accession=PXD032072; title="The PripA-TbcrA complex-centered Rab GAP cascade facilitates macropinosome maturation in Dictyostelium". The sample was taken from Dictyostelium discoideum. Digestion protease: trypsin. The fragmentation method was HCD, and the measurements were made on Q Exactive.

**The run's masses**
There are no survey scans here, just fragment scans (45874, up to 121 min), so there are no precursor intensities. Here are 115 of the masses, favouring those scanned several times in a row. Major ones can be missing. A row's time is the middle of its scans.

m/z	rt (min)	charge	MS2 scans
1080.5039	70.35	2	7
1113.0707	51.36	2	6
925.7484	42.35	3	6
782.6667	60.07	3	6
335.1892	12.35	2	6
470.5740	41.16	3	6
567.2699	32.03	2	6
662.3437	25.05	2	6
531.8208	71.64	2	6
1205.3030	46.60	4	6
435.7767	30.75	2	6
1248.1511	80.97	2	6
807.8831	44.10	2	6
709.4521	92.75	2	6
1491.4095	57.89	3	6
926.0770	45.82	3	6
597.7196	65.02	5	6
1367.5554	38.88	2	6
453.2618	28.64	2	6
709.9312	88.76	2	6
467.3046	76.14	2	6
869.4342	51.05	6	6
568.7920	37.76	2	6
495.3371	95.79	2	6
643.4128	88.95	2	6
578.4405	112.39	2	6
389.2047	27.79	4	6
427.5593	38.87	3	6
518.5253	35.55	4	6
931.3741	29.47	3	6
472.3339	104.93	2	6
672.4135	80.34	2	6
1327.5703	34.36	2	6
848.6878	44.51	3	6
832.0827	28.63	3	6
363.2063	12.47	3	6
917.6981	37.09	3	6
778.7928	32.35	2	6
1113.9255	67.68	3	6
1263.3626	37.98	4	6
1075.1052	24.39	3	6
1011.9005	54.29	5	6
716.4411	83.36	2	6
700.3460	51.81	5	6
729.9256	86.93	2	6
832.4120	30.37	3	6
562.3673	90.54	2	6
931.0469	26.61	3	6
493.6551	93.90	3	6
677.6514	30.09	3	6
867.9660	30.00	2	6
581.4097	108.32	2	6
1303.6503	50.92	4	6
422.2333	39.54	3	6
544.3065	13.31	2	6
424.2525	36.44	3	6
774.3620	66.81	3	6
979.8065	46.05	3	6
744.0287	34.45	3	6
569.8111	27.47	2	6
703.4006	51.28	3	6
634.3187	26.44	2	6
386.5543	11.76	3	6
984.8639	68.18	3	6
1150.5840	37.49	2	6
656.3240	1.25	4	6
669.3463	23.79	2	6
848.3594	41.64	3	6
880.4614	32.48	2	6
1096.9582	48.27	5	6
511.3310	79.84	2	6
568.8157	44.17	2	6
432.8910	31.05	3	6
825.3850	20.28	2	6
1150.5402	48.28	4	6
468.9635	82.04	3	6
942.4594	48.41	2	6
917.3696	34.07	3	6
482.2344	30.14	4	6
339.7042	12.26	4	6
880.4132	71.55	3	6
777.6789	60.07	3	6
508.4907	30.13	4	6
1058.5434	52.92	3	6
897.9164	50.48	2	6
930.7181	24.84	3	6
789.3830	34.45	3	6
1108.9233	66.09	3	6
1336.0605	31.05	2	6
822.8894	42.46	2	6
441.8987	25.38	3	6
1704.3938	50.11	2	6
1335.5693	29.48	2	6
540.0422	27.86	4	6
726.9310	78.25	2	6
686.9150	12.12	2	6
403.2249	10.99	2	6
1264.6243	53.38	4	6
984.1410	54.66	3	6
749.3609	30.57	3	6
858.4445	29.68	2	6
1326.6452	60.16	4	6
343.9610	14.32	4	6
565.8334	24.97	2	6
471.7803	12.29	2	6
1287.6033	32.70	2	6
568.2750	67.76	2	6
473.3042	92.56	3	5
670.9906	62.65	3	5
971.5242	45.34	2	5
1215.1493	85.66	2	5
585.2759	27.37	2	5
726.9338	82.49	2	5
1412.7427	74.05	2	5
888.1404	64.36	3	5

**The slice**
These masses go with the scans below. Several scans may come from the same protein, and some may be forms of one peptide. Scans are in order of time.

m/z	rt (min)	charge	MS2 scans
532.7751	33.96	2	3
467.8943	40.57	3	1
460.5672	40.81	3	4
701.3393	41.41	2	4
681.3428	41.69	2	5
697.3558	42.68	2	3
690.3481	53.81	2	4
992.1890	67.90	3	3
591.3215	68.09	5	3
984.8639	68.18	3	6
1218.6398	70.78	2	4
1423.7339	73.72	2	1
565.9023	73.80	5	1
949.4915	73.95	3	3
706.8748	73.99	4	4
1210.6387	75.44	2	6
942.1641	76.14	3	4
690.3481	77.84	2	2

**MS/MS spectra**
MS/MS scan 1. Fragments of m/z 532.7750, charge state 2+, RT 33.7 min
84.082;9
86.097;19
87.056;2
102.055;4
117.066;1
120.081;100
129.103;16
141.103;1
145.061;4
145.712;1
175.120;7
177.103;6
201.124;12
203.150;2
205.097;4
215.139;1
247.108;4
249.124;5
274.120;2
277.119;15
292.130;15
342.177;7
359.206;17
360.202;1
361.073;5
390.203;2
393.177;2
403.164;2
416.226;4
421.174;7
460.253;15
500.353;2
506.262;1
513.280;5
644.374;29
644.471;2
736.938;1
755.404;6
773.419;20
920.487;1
Peaks accounted for:
175.12 y1
359.21 y3
460.25 y4
644.37 y6
773.42 y7
920.49 y8
145.06 b2
292.13 b3
421.17 b4
342.18 y3-NH3
513.28 y5-H2O
755.40 y7-H2O
274.12 b3-H2O
403.16 b4-H2O
117.07 a2
393.18 a4
177.10 internal-GF-CO
205.10 internal-GF
249.12 internal-FE-CO
277.12 internal-FE
390.20 internal-FEL
86.10 immonium L/I
102.06 immonium E
120.08 immonium F
Suggested sequence: SGFELATPSR
Certainty: confident
Other possibilities: none in contention

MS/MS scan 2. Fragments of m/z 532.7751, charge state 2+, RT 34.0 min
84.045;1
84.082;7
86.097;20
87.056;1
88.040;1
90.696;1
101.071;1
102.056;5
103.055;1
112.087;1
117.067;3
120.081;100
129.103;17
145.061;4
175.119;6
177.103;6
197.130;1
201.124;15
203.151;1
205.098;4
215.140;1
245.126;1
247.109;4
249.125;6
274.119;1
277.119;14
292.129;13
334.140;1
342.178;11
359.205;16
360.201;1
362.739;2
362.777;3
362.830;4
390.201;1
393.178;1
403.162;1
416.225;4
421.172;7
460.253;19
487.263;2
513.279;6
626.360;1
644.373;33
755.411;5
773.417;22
Same precursor as scan 1 and at about the same time. Recurring here: scan 1's b2, b3, b4, y1, y3, y4, y6 and y7.
Peaks accounted for:
175.12 y1
359.21 y3
460.25 y4
644.37 y6
773.42 y7
145.06 b2
292.13 b3
421.17 b4
245.13 y2-NH3
342.18 y3-NH3
513.28 y5-H2O
626.36 y6-H2O
755.41 y7-H2O
274.12 b3-H2O
403.16 b4-H2O
117.07 a2
393.18 a4
177.10 internal-GF-CO
205.10 internal-GF
249.13 internal-FE-CO
277.12 internal-FE
334.14 internal-GFE
390.20 internal-FEL
84.05 immonium E-H2O
86.10 immonium L/I
102.06 immonium E
112.09 immonium R-NH3
120.08 immonium F
Suggested sequence: SGFELATPSR
Certainty: confident
Other possibilities: none in contention

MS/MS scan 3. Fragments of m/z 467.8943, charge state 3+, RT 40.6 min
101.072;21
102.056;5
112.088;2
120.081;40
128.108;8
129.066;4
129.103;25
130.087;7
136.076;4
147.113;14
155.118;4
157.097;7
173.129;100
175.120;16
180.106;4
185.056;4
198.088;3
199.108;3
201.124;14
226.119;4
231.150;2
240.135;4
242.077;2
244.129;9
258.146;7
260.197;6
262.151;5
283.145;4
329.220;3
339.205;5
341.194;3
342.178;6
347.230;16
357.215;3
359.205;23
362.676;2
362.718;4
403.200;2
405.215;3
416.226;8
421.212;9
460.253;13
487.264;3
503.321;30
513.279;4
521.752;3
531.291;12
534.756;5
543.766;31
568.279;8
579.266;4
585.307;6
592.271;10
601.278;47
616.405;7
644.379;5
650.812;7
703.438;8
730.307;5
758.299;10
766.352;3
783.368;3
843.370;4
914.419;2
Against scan 2, the neutral mass is about 337.13 Da heavier. The peaks in common include that scan's y1, y3, y4 and y6. Moved by the same mass: scan 2's b4 to 758.30 (b7 here).
Peaks accounted for:
175.12 y1
262.15 y2
359.21 y3
180.11 y3^2
460.25 y4
531.29 y5
644.38 y6
543.77 y10^2
601.28 y11^2
650.81 y12^2
201.12 b2
758.30 b7
341.19 y3-H2O
342.18 y3-NH3
513.28 y5-H2O
534.76 y10-H2O^2
592.27 y11-H2O^2
173.13 a2
730.31 a7
199.11 internal-TP
112.09 immonium R-NH3
120.08 immonium F
Suggested sequence: TVDSGFELATPSR with a sodium ion in place of a proton (+21.982 Da); the site is not settled
Certainty: probable
Other possibilities: none in contention

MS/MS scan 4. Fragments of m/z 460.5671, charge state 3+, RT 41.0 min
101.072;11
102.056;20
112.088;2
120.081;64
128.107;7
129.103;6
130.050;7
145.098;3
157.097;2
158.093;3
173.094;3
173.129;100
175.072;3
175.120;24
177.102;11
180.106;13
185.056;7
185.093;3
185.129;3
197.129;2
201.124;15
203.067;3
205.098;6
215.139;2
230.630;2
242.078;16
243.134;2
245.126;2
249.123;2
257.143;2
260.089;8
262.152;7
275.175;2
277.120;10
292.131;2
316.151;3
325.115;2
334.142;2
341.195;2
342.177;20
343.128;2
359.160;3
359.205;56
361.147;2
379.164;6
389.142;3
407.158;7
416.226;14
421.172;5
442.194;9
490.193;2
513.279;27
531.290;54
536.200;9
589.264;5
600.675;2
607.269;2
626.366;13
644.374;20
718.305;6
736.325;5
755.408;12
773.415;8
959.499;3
Against scan 3, this peptide measures about 21.98 Da lighter. Shared peaks include that scan's b2, y1, y2, y3, y3^2, y5 and y6.
Peaks accounted for:
175.12 y1
262.15 y2
359.21 y3
180.11 y3^2
230.63 y4^2
531.29 y5
644.37 y6
773.42 y7
201.12 b2
316.15 b3
607.27 b6
158.09 y1-NH3
245.13 y2-NH3
341.20 y3-H2O
342.18 y3-NH3
513.28 y5-H2O
257.14 y5-H2O^2
626.37 y6-H2O
755.41 y7-H2O
959.50 y9-H2O
442.19 b5-H2O
589.26 b6-H2O
718.31 b7-H2O
173.13 a2
145.10 internal-AT-CO
157.10 internal-PS-CO
173.09 internal-AT
175.07 internal-DS-CO
177.10 internal-GF-CO
185.06 internal-DS-H2O
185.09 internal-PS
185.13 internal-LA
203.07 internal-DS
205.10 internal-GF
215.14 internal-EL-CO
242.08 internal-DSG-H2O
243.13 internal-EL
249.12 internal-FE-CO
260.09 internal-DSG
277.12 internal-FE
292.13 internal-SGF
334.14 internal-GFE
359.16 internal-VDSG
407.16 internal-DSGF
421.17 internal-SGFE
102.06 immonium E
112.09 immonium R-NH3
120.08 immonium F
Suggested sequence: TVDSGFELATPSR
Certainty: confident
Other possibilities: none in contention

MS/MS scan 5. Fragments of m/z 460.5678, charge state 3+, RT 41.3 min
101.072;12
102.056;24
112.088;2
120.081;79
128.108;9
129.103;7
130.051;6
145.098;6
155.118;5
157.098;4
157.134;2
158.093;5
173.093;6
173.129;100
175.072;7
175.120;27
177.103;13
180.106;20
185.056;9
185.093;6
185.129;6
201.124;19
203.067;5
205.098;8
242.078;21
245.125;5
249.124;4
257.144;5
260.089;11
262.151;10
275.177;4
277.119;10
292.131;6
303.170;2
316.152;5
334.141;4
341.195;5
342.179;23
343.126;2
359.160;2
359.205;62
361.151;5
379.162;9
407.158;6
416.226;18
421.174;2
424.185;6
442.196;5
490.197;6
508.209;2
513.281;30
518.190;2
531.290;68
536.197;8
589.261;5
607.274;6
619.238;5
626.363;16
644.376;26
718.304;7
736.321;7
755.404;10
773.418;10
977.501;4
Same precursor as scan 4 and at about the same time. The peaks in common include scan 4's b6, y1, y2, y3, y3^2, y5, y6 and y7.
Peaks accounted for:
175.12 y1
262.15 y2
359.21 y3
180.11 y3^2
531.29 y5
644.38 y6
773.42 y7
977.50 y9
201.12 b2
316.15 b3
607.27 b6
736.32 b7
158.09 y1-NH3
245.13 y2-NH3
341.20 y3-H2O
342.18 y3-NH3
513.28 y5-H2O
257.14 y5-H2O^2
626.36 y6-H2O
755.40 y7-H2O
442.20 b5-H2O
589.26 b6-H2O
718.30 b7-H2O
173.13 a2
145.10 internal-AT-CO
157.10 internal-PS-CO
157.13 internal-LA-CO
173.09 internal-AT
175.07 internal-DS-CO
177.10 internal-GF-CO
185.06 internal-DS-H2O
185.09 internal-PS
185.13 internal-LA
203.07 internal-DS
205.10 internal-GF
242.08 internal-DSG-H2O
249.12 internal-FE-CO
260.09 internal-DSG
277.12 internal-FE
292.13 internal-SGF
334.14 internal-GFE
359.16 internal-VDSG
407.16 internal-DSGF
421.17 internal-SGFE
102.06 immonium E
112.09 immonium R-NH3
120.08 immonium F
Suggested sequence: TVDSGFELATPSR
Certainty: confident
Other possibilities: none in contention

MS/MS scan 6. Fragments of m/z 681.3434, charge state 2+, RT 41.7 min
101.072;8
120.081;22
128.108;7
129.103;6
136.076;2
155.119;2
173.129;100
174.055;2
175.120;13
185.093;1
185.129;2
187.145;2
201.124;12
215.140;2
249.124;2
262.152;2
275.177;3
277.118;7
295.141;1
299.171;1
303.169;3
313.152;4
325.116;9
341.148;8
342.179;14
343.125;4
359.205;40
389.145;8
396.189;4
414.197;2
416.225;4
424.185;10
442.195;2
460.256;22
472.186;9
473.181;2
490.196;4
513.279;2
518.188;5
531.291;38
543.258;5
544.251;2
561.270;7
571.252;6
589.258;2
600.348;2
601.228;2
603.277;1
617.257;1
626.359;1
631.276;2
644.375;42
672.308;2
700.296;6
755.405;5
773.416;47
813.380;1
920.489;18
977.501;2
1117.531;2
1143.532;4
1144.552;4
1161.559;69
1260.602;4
Against scan 4, the neutral mass is about 18.01 Da lighter. The peaks in common include that scan's b2, y1, y2, y3, y5, y6 and y7. Moved by the same mass: scan 4's b6 to 589.26.
Peaks accounted for:
175.12 y1
262.15 y2
359.21 y3
460.26 y4
531.29 y5
644.38 y6
773.42 y7
920.49 y8
977.50 y9
1161.56 y11
201.12 b2
442.20 b5
589.26 b6
342.18 y3-NH3
513.28 y5-H2O
626.36 y6-H2O
755.41 y7-H2O
424.19 b5-H2O
571.25 b6-H2O
700.30 b7-H2O
813.38 b8-H2O
173.13 a2
414.20 a5
561.27 a6
185.09 internal-PS
185.13 internal-LA
249.12 internal-FE-CO
277.12 internal-FE
341.15 internal-VD[-18.0106]SG
389.15 internal-D[-18.0106]SGF
120.08 immonium F
Suggested sequence: TVD[-18.0106]SGFELATPSR
Certainty: probable
Other possibilities: TVDS[-18.0106]GFELATPSR (unlikely)
The site of the modification is ambiguous.

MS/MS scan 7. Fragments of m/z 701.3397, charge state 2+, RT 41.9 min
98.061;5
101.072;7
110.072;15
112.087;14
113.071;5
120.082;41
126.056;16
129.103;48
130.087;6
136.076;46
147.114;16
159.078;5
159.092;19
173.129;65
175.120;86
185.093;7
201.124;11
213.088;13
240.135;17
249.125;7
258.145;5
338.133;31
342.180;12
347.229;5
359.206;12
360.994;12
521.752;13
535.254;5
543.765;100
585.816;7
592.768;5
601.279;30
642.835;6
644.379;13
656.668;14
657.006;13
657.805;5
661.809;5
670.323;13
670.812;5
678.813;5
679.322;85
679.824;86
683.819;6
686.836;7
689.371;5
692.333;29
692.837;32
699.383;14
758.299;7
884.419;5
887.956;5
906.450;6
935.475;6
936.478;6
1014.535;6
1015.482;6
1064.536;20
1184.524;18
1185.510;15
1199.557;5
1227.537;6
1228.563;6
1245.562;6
Peaks accounted for:
175.12 y1
359.21 y3
644.38 y6
1064.54 y10
601.28 y11^2
201.12 b2
338.13 b3
758.30 b7
1227.54 b12
342.18 y3-NH3
1184.52 y11-NH3
592.77 y11-NH3^2
173.13 a2
1199.56 a12
692.33 precursor-H2O^2
112.09 immonium R-NH3
120.08 immonium F
692.84 precursor-H2O^2 iso1
Suggested sequence: TVDSGFELATPSR plus a sodium ion in place of a proton (+21.982 Da), site not determined
Certainty: unlikely
Other possibilities: none in contention

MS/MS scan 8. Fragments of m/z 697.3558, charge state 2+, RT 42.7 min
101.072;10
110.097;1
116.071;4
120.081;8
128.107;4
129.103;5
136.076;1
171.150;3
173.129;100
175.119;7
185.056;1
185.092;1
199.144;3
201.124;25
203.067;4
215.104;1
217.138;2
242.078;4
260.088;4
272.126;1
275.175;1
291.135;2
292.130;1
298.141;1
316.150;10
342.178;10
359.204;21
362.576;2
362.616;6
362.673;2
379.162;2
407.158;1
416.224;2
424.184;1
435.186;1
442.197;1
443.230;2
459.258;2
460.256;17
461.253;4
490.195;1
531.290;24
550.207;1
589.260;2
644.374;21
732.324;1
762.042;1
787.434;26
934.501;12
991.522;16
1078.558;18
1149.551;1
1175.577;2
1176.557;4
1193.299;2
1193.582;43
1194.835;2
Compared with scan 5, this peptide measures about 14.02 Da heavier. Shared peaks include scan 5's b2, b3, y1, y3, y5 and y6. Moved by the same mass: scan 5's y7 to 787.43, y9 to 991.52.
Peaks accounted for:
175.12 y1
359.20 y3
460.26 y4
531.29 y5
644.37 y6
787.43 y7
934.50 y8
991.52 y9
1078.56 y10
1193.58 y11
201.12 b2
316.15 b3
342.18 y3-NH3
443.23 y4-NH3
1175.58 y11-H2O
1176.56 y11-NH3
298.14 b3-H2O
442.20 b5-H2O
589.26 b6-H2O
732.32 b7-H2O
173.13 a2
185.06 internal-DS-H2O
185.09 internal-PS
203.07 internal-DS
215.10 internal-VD
242.08 internal-DSG-H2O
260.09 internal-DSG
291.14 internal-FE[+14.0157]
292.13 internal-SGF
407.16 internal-DSGF
435.19 internal-SGFE[+14.0157]
120.08 immonium F
Suggested sequence: TVDSGFE[+14.0157]LATPSR
Certainty: probable
Other possibilities: none in contention

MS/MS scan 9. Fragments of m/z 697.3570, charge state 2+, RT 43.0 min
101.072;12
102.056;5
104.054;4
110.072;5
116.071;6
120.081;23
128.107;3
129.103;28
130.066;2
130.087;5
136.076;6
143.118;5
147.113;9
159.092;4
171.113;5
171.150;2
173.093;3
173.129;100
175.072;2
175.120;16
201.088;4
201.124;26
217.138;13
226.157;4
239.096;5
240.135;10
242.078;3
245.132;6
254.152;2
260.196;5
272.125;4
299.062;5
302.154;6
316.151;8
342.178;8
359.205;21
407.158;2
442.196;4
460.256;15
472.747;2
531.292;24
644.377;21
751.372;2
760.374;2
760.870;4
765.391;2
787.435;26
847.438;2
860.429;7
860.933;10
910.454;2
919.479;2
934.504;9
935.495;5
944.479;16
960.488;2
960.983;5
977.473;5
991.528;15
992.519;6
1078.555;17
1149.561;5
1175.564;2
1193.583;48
Same precursor as scan 8 and at about the same time. Recurring here: that scan's y4, y5, y6, y7, y8, y9, y10 and y11.
Peaks accounted for:
175.12 y1
359.21 y3
460.26 y4
531.29 y5
644.38 y6
787.44 y7
934.50 y8
991.53 y9
1078.56 y10
1193.58 y11
201.12 b2
316.15 b3
342.18 y3-NH3
1175.56 y11-H2O
442.20 b5-H2O
173.13 a2
173.09 internal-AT
407.16 internal-DSGF
120.08 immonium F
Suggested sequence: TVDSGFE[+14.0157]LATPSR
Certainty: probable
Other possibilities: none in contention

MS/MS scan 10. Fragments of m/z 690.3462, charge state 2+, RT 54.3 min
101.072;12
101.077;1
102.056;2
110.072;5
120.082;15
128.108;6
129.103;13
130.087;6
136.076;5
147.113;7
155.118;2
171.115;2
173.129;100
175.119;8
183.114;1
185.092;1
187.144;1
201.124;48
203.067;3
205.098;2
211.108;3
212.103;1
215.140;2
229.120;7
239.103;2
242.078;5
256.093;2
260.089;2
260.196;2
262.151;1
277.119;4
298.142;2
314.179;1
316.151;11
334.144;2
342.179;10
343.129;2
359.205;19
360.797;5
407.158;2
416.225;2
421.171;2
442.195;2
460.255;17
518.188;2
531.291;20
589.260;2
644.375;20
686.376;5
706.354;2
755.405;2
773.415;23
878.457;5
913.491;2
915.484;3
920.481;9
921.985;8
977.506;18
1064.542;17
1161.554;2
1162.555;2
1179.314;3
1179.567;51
Same neutral mass as scan 4, at another charge, but 13 min later. Shared peaks include scan 4's b2, b3, y1, y2, y3, y5, y6 and y7.
Peaks accounted for:
175.12 y1
262.15 y2
359.21 y3
460.26 y4
531.29 y5
644.38 y6
773.42 y7
920.48 y8
977.51 y9
1064.54 y10
1179.57 y11
201.12 b2
316.15 b3
342.18 y3-NH3
314.18 y6-NH3^2
755.41 y7-H2O
1161.55 y11-H2O
183.11 b2-H2O
298.14 b3-H2O
442.20 b5-H2O
589.26 b6-H2O
173.13 a2
185.09 internal-PS
203.07 internal-DS
205.10 internal-GF
242.08 internal-DSG-H2O
260.09 internal-DSG
277.12 internal-FE
334.14 internal-GFE
407.16 internal-DSGF
421.17 internal-SGFE
102.06 immonium E
120.08 immonium F
1162.56 y11-H2O iso1
Suggested sequence: TVDSGFELATPSR
Certainty: confident
Other possibilities: none in contention

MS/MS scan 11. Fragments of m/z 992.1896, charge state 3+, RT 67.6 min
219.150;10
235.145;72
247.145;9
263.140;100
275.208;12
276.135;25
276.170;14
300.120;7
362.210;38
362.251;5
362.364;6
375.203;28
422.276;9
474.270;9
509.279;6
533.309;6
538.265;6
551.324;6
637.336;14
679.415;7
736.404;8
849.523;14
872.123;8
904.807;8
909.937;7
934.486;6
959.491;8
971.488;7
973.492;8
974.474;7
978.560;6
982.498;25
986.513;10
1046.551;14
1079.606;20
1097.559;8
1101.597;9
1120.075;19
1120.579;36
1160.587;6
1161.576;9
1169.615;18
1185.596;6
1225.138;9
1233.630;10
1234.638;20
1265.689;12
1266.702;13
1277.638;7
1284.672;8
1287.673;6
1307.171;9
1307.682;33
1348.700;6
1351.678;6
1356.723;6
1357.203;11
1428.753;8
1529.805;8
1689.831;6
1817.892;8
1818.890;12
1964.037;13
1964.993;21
Peaks accounted for:
275.21 y2
422.28 y3
551.32 y4
679.42 y5
849.52 y7
978.56 y8
1079.61 y9
1265.69 y10
1428.75 y11
1529.81 y12
982.50 y16^2
1046.55 y17^2
1120.08 y18^2
1169.62 y19^2
1233.63 y20^2
1307.17 y21^2
1356.72 y22^2
904.81 y22^3
263.14 b2
362.21 b3
509.28 b4
637.34 b5
736.40 b6
533.31 y4-H2O
973.49 y16-H2O^2
1160.59 y19-H2O^2
1225.14 y20-NH3^2
235.15 a2
986.51 precursor-NH3^3
219.15 internal-VF-CO
247.15 internal-VF
276.14 internal-FQ
276.17 internal-FK
375.20 internal-VFQ
474.27 internal-VFQV
538.27 internal-YVFQ
1120.58 y18^2 iso1
1266.70 y10 iso1
Suggested sequence: VYVFQVFKPSDLTYWTEGLKEFKK and a sodium ion in place of a proton (+21.982 Da), position not fixed by the fragments
Certainty: probable
Other possibilities: none in contention

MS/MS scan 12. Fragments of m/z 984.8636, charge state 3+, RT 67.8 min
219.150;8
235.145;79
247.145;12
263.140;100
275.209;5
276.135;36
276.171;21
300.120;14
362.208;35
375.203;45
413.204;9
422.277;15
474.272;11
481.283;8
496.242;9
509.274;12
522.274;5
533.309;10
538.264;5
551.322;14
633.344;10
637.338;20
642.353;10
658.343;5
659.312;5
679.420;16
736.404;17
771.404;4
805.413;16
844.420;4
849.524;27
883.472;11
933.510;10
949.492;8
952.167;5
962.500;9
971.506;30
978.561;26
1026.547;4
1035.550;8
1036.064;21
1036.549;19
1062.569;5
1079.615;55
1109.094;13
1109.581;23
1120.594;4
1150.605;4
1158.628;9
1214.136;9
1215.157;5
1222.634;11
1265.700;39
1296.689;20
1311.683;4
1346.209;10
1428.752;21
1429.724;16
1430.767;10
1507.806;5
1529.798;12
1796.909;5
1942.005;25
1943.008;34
Compared with scan 11, the neutral mass is about 21.98 Da lighter. Shared peaks include that scan's y4, y5, y7, y8, y9, y10, y11 and y12. Moved by the same mass, divided by the ion's charge: that scan's y16^2 to 971.51, y17^2 to 1035.55, y18^2 to 1109.09, y19^2 to 1158.63, y20^2 to 1222.63.
Peaks accounted for:
275.21 y2
422.28 y3
551.32 y4
679.42 y5
849.52 y7
978.56 y8
1079.62 y9
1265.70 y10
633.34 y10^2
1428.75 y11
1529.80 y12
1942.01 y16
971.51 y16^2
1035.55 y17^2
1109.09 y18^2
1158.63 y19^2
1222.63 y20^2
263.14 b2
362.21 b3
509.27 b4
637.34 b5
736.40 b6
883.47 b7
533.31 y4-H2O
962.50 y16-H2O^2
1026.55 y17-H2O^2
1214.14 y20-NH3^2
1507.81 b13-NH3
235.15 a2
481.28 a4
219.15 internal-VF-CO
247.15 internal-VF
276.14 internal-FQ
276.17 internal-FK
300.12 internal-PSD
375.20 internal-VFQ
413.20 internal-PSDL
474.27 internal-VFQV
522.27 internal-FQVF
538.26 internal-YVFQ
1943.01 y16 iso1
Suggested sequence: VYVFQVFKPSDLTYWTEGLKEFKK
Certainty: confident
Other possibilities: none in contention

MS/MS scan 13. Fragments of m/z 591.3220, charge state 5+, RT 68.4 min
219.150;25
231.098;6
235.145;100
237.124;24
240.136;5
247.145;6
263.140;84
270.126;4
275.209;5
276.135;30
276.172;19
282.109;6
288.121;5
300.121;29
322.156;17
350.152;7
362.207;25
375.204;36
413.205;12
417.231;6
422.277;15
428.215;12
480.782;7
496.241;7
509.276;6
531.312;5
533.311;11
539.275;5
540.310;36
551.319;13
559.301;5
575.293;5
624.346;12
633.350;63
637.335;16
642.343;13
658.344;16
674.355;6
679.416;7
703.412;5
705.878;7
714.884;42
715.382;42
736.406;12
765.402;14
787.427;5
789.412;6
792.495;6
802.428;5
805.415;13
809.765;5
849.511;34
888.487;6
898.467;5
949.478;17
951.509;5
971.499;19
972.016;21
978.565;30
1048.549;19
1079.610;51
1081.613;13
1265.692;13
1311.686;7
Same neutral mass as scan 12, in a different charge state. The peaks in common include that scan's y4, y5, y7, y8, y9, y10, y10^2 and y16^2.
Peaks accounted for:
275.21 y2
422.28 y3
551.32 y4
679.42 y5
792.50 y6
849.51 y7
978.57 y8
1079.61 y9
540.31 y9^2
1265.69 y10
633.35 y10^2
714.88 y11^2
765.40 y12^2
971.50 y16^2
263.14 b2
362.21 b3
509.28 b4
637.34 b5
736.41 b6
533.31 y4-H2O
480.78 y8-H2O^2
624.35 y10-H2O^2
705.88 y11-H2O^2
235.15 a2
219.15 internal-VF-CO
231.10 internal-TE
247.15 internal-VF
276.14 internal-FQ
276.17 internal-FK
282.11 internal-PSD-H2O
288.12 internal-TEG
300.12 internal-PSD
322.16 internal-YW-CO
350.15 internal-YW
375.20 internal-VFQ
413.21 internal-PSDL
428.22 internal-KPSD
715.38 y11^2 iso1
Suggested sequence: VYVFQVFKPSDLTYWTEGLKEFKK
Certainty: confident
Other possibilities: none in contention

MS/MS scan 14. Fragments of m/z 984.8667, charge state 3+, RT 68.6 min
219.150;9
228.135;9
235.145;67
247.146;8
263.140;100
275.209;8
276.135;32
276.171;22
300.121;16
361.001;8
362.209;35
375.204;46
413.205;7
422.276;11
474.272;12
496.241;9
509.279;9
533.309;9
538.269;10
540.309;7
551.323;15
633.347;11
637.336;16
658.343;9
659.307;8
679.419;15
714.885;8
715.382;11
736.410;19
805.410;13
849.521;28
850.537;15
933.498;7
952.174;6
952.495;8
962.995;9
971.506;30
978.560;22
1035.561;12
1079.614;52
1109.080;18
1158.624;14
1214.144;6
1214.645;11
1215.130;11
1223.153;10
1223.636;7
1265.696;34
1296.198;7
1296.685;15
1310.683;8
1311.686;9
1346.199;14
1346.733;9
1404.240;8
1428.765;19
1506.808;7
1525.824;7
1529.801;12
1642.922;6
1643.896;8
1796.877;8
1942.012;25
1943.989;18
Same neutral mass as scan 13, at another charge and at about the same time. The peaks in common include that scan's y7, y8, y9, y9^2, y10, y10^2, y11^2 and y16^2.
Peaks accounted for:
275.21 y2
422.28 y3
551.32 y4
679.42 y5
849.52 y7
978.56 y8
1079.61 y9
540.31 y9^2
1265.70 y10
633.35 y10^2
1428.77 y11
714.89 y11^2
1529.80 y12
1942.01 y16
971.51 y16^2
1035.56 y17^2
1109.08 y18^2
1158.62 y19^2
1296.20 y21^2
263.14 b2
362.21 b3
509.28 b4
637.34 b5
736.41 b6
1310.68 b11
533.31 y4-H2O
963.00 y16-NH3^2
1214.14 y20-NH3^2
1506.81 b13-H2O
235.15 a2
219.15 internal-VF-CO
228.14 internal-QV
247.15 internal-VF
276.14 internal-FQ
276.17 internal-FK
300.12 internal-PSD
375.20 internal-VFQ
413.21 internal-PSDL
474.27 internal-VFQV
538.27 internal-YVFQ
715.38 y11^2 iso1
1214.65 y20-NH3^2 iso1
1311.69 b11 iso1
Suggested sequence: VYVFQVFKPSDLTYWTEGLKEFKK
Certainty: confident
Other possibilities: none in contention

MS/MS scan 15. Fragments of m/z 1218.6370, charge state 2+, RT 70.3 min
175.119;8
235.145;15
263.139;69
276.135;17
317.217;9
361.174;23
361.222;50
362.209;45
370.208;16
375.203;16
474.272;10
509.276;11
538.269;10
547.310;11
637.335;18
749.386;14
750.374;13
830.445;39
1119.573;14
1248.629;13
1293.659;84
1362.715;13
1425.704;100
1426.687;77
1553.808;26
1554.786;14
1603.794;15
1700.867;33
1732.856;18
Against scan 12, the neutral mass is about 516.31 Da lighter. Recurring here: scan 12's b2, b3, b4 and b5. Shifted by that mass: scan 12's y10 to 749.39 (y6 here), y16 to 1425.70 (y12 here).
Peaks accounted for:
317.22 y3
547.31 y5
749.39 y6
1425.70 y12
1553.81 y13
1700.87 y14
263.14 b2
362.21 b3
509.28 b4
637.34 b5
1293.66 b11-NH3
235.15 a2
276.14 internal-FQ
375.20 internal-VFQ
474.27 internal-VFQV
538.27 internal-YVFQ
Suggested sequence: VYVFQVFKPSDLTYW[+15.9949]TEGLK
Certainty: likely
Other possibilities: none in contention

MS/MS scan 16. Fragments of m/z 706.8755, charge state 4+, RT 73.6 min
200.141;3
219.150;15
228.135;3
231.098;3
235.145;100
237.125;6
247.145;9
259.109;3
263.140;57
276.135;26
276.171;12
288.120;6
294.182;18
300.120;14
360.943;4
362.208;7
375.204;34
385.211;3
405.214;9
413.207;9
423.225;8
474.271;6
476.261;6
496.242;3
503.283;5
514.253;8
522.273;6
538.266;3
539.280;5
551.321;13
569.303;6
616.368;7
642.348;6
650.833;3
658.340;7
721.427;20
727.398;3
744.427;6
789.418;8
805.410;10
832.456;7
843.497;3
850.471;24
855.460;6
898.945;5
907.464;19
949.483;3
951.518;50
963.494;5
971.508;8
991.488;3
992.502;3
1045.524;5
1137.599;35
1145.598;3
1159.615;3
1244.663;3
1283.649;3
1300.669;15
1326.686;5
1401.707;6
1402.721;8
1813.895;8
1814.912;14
Against scan 12, the neutral mass is about 128.10 Da lighter. The peaks in common include that scan's b2 and b3. Moved by the same mass: scan 12's y3 to 294.18 (y2 here), y4 to 423.23 (y3 here), y5 to 551.32 (y4 here), y7 to 721.43 (y6 here), y8 to 850.47 (y7 here).
Peaks accounted for:
294.18 y2
423.23 y3
551.32 y4
721.43 y6
850.47 y7
951.52 y8
476.26 y8^2
1137.60 y9
569.30 y9^2
1300.67 y10
650.83 y10^2
1401.71 y11
1813.90 y15
907.46 y15^2
971.51 y16^2
263.14 b2
362.21 b3
276.17 y2-H2O
405.21 y3-H2O
832.46 y7-H2O
898.95 y15-NH3^2
235.15 a2
200.14 internal-QV-CO
219.15 internal-VF-CO
228.14 internal-QV
231.10 internal-TE
247.15 internal-VF
276.14 internal-FQ
288.12 internal-TEG
300.12 internal-PSD
375.20 internal-VFQ
413.21 internal-PSDL
474.27 internal-VFQV
514.25 internal-PSDLT
522.27 internal-FQVF
538.27 internal-YVFQ
1402.72 y11 iso1
1814.91 y15 iso1
Suggested sequence: VYVFQVFKPSDLTYWTEGLKEFK
Certainty: confident
Other possibilities: none in contention
Probable co-eluting peptide: VDLSGIESDDGWVQLGDALK [z=3] - y5 503.28, y6 616.37, y7 744.43, y8 843.50

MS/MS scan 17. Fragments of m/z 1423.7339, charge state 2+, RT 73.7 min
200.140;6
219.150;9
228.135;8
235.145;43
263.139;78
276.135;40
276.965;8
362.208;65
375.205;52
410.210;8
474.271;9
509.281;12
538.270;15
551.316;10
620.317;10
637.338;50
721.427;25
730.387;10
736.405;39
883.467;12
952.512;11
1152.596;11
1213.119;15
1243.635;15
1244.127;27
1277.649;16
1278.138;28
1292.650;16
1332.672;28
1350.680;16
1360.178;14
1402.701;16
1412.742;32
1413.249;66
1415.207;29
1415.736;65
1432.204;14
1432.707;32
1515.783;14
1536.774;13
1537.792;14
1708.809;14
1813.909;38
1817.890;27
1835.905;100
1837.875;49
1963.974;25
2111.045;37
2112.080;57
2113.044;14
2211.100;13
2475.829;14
Compared with scan 16, the neutral mass is about 21.98 Da heavier. The peaks in common include that scan's b2, b3, y4 and y6. Moved by the same mass: that scan's y15 to 1835.91.
Peaks accounted for:
551.32 y4
721.43 y6
1835.91 y15
1963.97 y16
2111.05 y17
1292.65 y21^2
263.14 b2
362.21 b3
509.28 b4
637.34 b5
736.41 b6
883.47 b7
1332.67 b11
1350.68 b22^2
1817.89 y15-H2O
620.32 b5-NH3
235.15 a2
1415.21 precursor-NH3^2
200.14 internal-QV-CO
228.14 internal-QV
276.14 internal-FQ
375.21 internal-VFQ
410.21 internal-YVF
474.27 internal-VFQV
538.27 internal-YVFQ
Suggested sequence: VYVFQVFKPSDLTYWTEGLKEFK + a sodium ion in place of a proton (+21.982 Da) (site open)
Certainty: probable
Other possibilities: none in contention

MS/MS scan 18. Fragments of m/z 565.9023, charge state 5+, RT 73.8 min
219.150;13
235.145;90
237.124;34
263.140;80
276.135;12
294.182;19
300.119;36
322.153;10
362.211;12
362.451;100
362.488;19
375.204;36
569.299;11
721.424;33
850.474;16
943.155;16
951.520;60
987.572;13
Peaks accounted for:
294.18 y2
721.42 y6
850.47 y7
951.52 y8
569.30 y9^2
263.14 b2
362.21 b3
235.15 a2
276.14 internal-FQ
300.12 internal-PSD
375.20 internal-VFQ
Suggested sequence: VYVFQVFKPSDLTYWTEGLKEFK via the M+1 peak
Certainty: probable
Other possibilities: none in contention

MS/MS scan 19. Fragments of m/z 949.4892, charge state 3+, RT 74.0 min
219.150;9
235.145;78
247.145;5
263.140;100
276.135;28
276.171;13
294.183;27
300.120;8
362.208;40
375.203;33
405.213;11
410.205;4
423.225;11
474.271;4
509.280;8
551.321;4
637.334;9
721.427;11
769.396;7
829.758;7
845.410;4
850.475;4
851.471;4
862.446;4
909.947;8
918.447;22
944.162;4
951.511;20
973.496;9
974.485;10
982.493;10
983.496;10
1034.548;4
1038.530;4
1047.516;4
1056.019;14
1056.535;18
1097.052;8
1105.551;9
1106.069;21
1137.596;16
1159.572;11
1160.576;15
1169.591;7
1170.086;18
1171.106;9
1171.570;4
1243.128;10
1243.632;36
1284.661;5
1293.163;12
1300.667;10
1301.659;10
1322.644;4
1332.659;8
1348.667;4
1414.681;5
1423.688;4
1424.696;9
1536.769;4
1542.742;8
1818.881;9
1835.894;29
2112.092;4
Peaks accounted for: nothing assigned
Suggested sequence: unidentified

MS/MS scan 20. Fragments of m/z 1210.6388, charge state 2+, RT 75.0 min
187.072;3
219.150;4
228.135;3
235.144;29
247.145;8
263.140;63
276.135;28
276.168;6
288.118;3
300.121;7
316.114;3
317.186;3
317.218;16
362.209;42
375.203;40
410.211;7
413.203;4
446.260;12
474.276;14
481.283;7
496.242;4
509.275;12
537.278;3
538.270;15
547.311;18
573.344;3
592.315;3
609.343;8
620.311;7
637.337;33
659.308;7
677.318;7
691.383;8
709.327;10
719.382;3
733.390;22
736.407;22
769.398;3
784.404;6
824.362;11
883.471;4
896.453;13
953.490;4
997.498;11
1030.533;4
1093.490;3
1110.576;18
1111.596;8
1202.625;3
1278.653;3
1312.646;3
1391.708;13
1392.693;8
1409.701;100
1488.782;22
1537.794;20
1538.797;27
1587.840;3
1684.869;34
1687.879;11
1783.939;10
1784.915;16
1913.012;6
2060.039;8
Compared with scan 16, this peptide measures about 404.21 Da lighter. The peaks in common include that scan's b2 and b3. Shifted by that mass: that scan's y6 to 317.22 (y3 here), y7 to 446.26 (y4 here), y8 to 547.31 (y5 here), y9 to 733.39 (y6 here), y10 to 896.45 (y7 here).
Peaks accounted for:
317.22 y3
446.26 y4
547.31 y5
733.39 y6
896.45 y7
997.50 y8
1110.58 y9
1312.65 y11
1409.70 y12
1537.79 y13
769.40 y13^2
1684.87 y14
1783.94 y15
263.14 b2
362.21 b3
509.28 b4
637.34 b5
736.41 b6
883.47 b7
1687.88 b14
1391.71 y12-H2O
620.31 b5-NH3
719.38 b6-NH3
235.14 a2
481.28 a4
609.34 a5
187.07 internal-EG
219.15 internal-VF-CO
228.14 internal-QV
247.15 internal-VF
276.14 internal-FQ
288.12 internal-TEG
300.12 internal-PSD
375.20 internal-VFQ
410.21 internal-YVF
413.20 internal-PSDL
474.28 internal-VFQV
538.27 internal-YVFQ
677.32 internal-PSDLTY
1538.80 y13 iso1
Suggested sequence: VYVFQVFKPSDLTYWTEGLK
Certainty: confident
Other possibilities: none in contention

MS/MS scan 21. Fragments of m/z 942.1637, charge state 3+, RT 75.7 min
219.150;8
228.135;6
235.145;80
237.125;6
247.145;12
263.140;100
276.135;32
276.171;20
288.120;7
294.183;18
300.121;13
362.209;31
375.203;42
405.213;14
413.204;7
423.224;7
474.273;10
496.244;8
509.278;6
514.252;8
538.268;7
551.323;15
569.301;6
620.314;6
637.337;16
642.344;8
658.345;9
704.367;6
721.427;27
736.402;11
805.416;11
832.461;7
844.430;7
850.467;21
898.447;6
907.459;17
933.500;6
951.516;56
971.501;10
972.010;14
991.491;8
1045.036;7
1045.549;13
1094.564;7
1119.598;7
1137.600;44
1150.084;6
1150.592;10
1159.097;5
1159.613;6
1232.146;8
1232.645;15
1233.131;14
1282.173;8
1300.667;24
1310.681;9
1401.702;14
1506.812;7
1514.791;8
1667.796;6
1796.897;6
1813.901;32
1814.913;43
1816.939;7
Same neutral mass as scan 16, at another charge, but 2 min later. The peaks in common include that scan's y8, y9, y9^2, y10, y11, y15, y15^2 and y16^2.
Peaks accounted for:
294.18 y2
423.22 y3
551.32 y4
721.43 y6
850.47 y7
951.52 y8
1137.60 y9
569.30 y9^2
1300.67 y10
1401.70 y11
1514.79 y12
1813.90 y15
907.46 y15^2
971.50 y16^2
1045.04 y17^2
1094.56 y18^2
1232.15 y20^2
263.14 b2
362.21 b3
509.28 b4
637.34 b5
736.40 b6
1310.68 b11
844.43 b14^2
276.17 y2-H2O
405.21 y3-H2O
832.46 y7-H2O
933.50 y8-H2O
1119.60 y9-H2O
1796.90 y15-NH3
898.45 y15-H2O^2
1150.08 y19-NH3^2
620.31 b5-NH3
1506.81 b13-H2O
235.15 a2
219.15 internal-VF-CO
228.14 internal-QV
247.15 internal-VF
276.14 internal-FQ
288.12 internal-TEG
300.12 internal-PSD
375.20 internal-VFQ
413.20 internal-PSDL
474.27 internal-VFQV
514.25 internal-PSDLT
538.27 internal-YVFQ
972.01 y16^2 iso1
1150.59 y19-NH3^2 iso1
1232.65 y20^2 iso1
1814.91 y15 iso1
Suggested sequence: VYVFQVFKPSDLTYWTEGLKEFK
Certainty: confident
Other possibilities: none in contention

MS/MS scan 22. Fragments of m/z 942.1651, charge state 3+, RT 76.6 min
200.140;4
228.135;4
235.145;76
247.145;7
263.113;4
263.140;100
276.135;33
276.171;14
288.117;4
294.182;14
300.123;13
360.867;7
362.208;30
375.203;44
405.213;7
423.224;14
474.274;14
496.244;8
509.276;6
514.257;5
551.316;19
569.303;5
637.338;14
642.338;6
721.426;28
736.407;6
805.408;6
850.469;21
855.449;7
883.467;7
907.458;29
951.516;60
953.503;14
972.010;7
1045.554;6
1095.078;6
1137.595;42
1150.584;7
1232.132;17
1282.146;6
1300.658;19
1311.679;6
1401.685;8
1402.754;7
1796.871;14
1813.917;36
Same neutral mass as scan 16, at another charge, but 3 min later. The peaks in common include scan 16's y6, y7, y8, y9, y9^2, y10, y15 and y15^2.
Peaks accounted for:
294.18 y2
423.22 y3
551.32 y4
721.43 y6
850.47 y7
951.52 y8
1137.60 y9
569.30 y9^2
1300.66 y10
1813.92 y15
907.46 y15^2
1232.13 y20^2
263.14 b2
362.21 b3
509.28 b4
637.34 b5
736.41 b6
883.47 b7
276.17 y2-H2O
405.21 y3-H2O
1796.87 y15-NH3
235.15 a2
200.14 internal-QV-CO
228.14 internal-QV
247.15 internal-VF
276.14 internal-FQ
288.12 internal-TEG
375.20 internal-VFQ
474.27 internal-VFQV
Suggested sequence: VYVFQVFKPSDLTYWTEGLKEFK
Certainty: confident
Other possibilities: none in contention

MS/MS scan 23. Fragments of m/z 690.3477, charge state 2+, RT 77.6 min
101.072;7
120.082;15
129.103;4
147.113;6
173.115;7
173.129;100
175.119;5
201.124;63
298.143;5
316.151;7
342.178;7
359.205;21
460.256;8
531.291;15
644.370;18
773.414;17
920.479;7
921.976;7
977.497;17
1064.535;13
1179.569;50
Same neutral mass as scan 5, in a different charge state, but 36 min later. Shared peaks include scan 5's b2, b3, y1, y3, y5, y6, y7 and y9.
Peaks accounted for:
175.12 y1
359.21 y3
460.26 y4
531.29 y5
644.37 y6
773.41 y7
920.48 y8
977.50 y9
1064.54 y10
1179.57 y11
201.12 b2
316.15 b3
342.18 y3-NH3
298.14 b3-H2O
173.13 a2
120.08 immonium F
Suggested sequence: TVDSGFELATPSR
Certainty: confident
Other possibilities: none in contention

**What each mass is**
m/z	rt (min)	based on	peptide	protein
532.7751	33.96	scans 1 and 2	SGFELATPSR	DDB_G0275795
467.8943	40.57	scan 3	TVDSGFELATPSR with a sodium ion in place of a proton (+21.982 Da) (unlocalised)	DDB_G0275795
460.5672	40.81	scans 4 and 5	TVDSGFELATPSR	DDB_G0275795
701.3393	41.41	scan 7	TVDSGFELATPSR with a sodium ion in place of a proton (+21.982 Da); the site is not settled (only a guess)	DDB_G0275795, if the peptide is right
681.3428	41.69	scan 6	TVD[-18.0106]SGFELATPSR (site uncertain)	DDB_G0275795
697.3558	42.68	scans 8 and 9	TVDSGFE[+14.0157]LATPSR	DDB_G0275795
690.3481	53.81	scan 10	TVDSGFELATPSR	DDB_G0275795
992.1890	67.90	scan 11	VYVFQVFKPSDLTYWTEGLKEFKK, carrying a sodium ion in place of a proton (+21.982 Da) at an undetermined site	DDB_G0275795
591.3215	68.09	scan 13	VYVFQVFKPSDLTYWTEGLKEFKK	DDB_G0275795
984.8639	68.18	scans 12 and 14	VYVFQVFKPSDLTYWTEGLKEFKK	DDB_G0275795
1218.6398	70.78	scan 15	VYVFQVFKPSDLTYW[+15.9949]TEGLK (uncertain)	DDB_G0275795, if the peptide is right
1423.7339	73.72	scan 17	VYVFQVFKPSDLTYWTEGLKEFK with a sodium ion in place of a proton (+21.982 Da); the site is not settled	DDB_G0275795
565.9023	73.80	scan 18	VYVFQVFKPSDLTYWTEGLKEFK via the M+1 peak	DDB_G0275795
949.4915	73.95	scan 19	unlabelled	-
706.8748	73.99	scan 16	VYVFQVFKPSDLTYWTEGLKEFK	DDB_G0275795
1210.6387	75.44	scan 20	VYVFQVFKPSDLTYWTEGLK	DDB_G0275795
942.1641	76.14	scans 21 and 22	VYVFQVFKPSDLTYWTEGLKEFK	DDB_G0275795
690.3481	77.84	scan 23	TVDSGFELATPSR	DDB_G0275795

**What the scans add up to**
- Scans 1, 2, 3, 4, 5, 6, 8, 9, 10, 11, 12, 13, 14, 16, 17, 18, 20, 21, 22 and 23: 5 peptides of PH domain-containing protein DDB_G0275795 (DDB_G0275795, Q1ZXL0). These scans cover residues 180-216 of its 808 residues. Scans 7 and 15 may belong here too.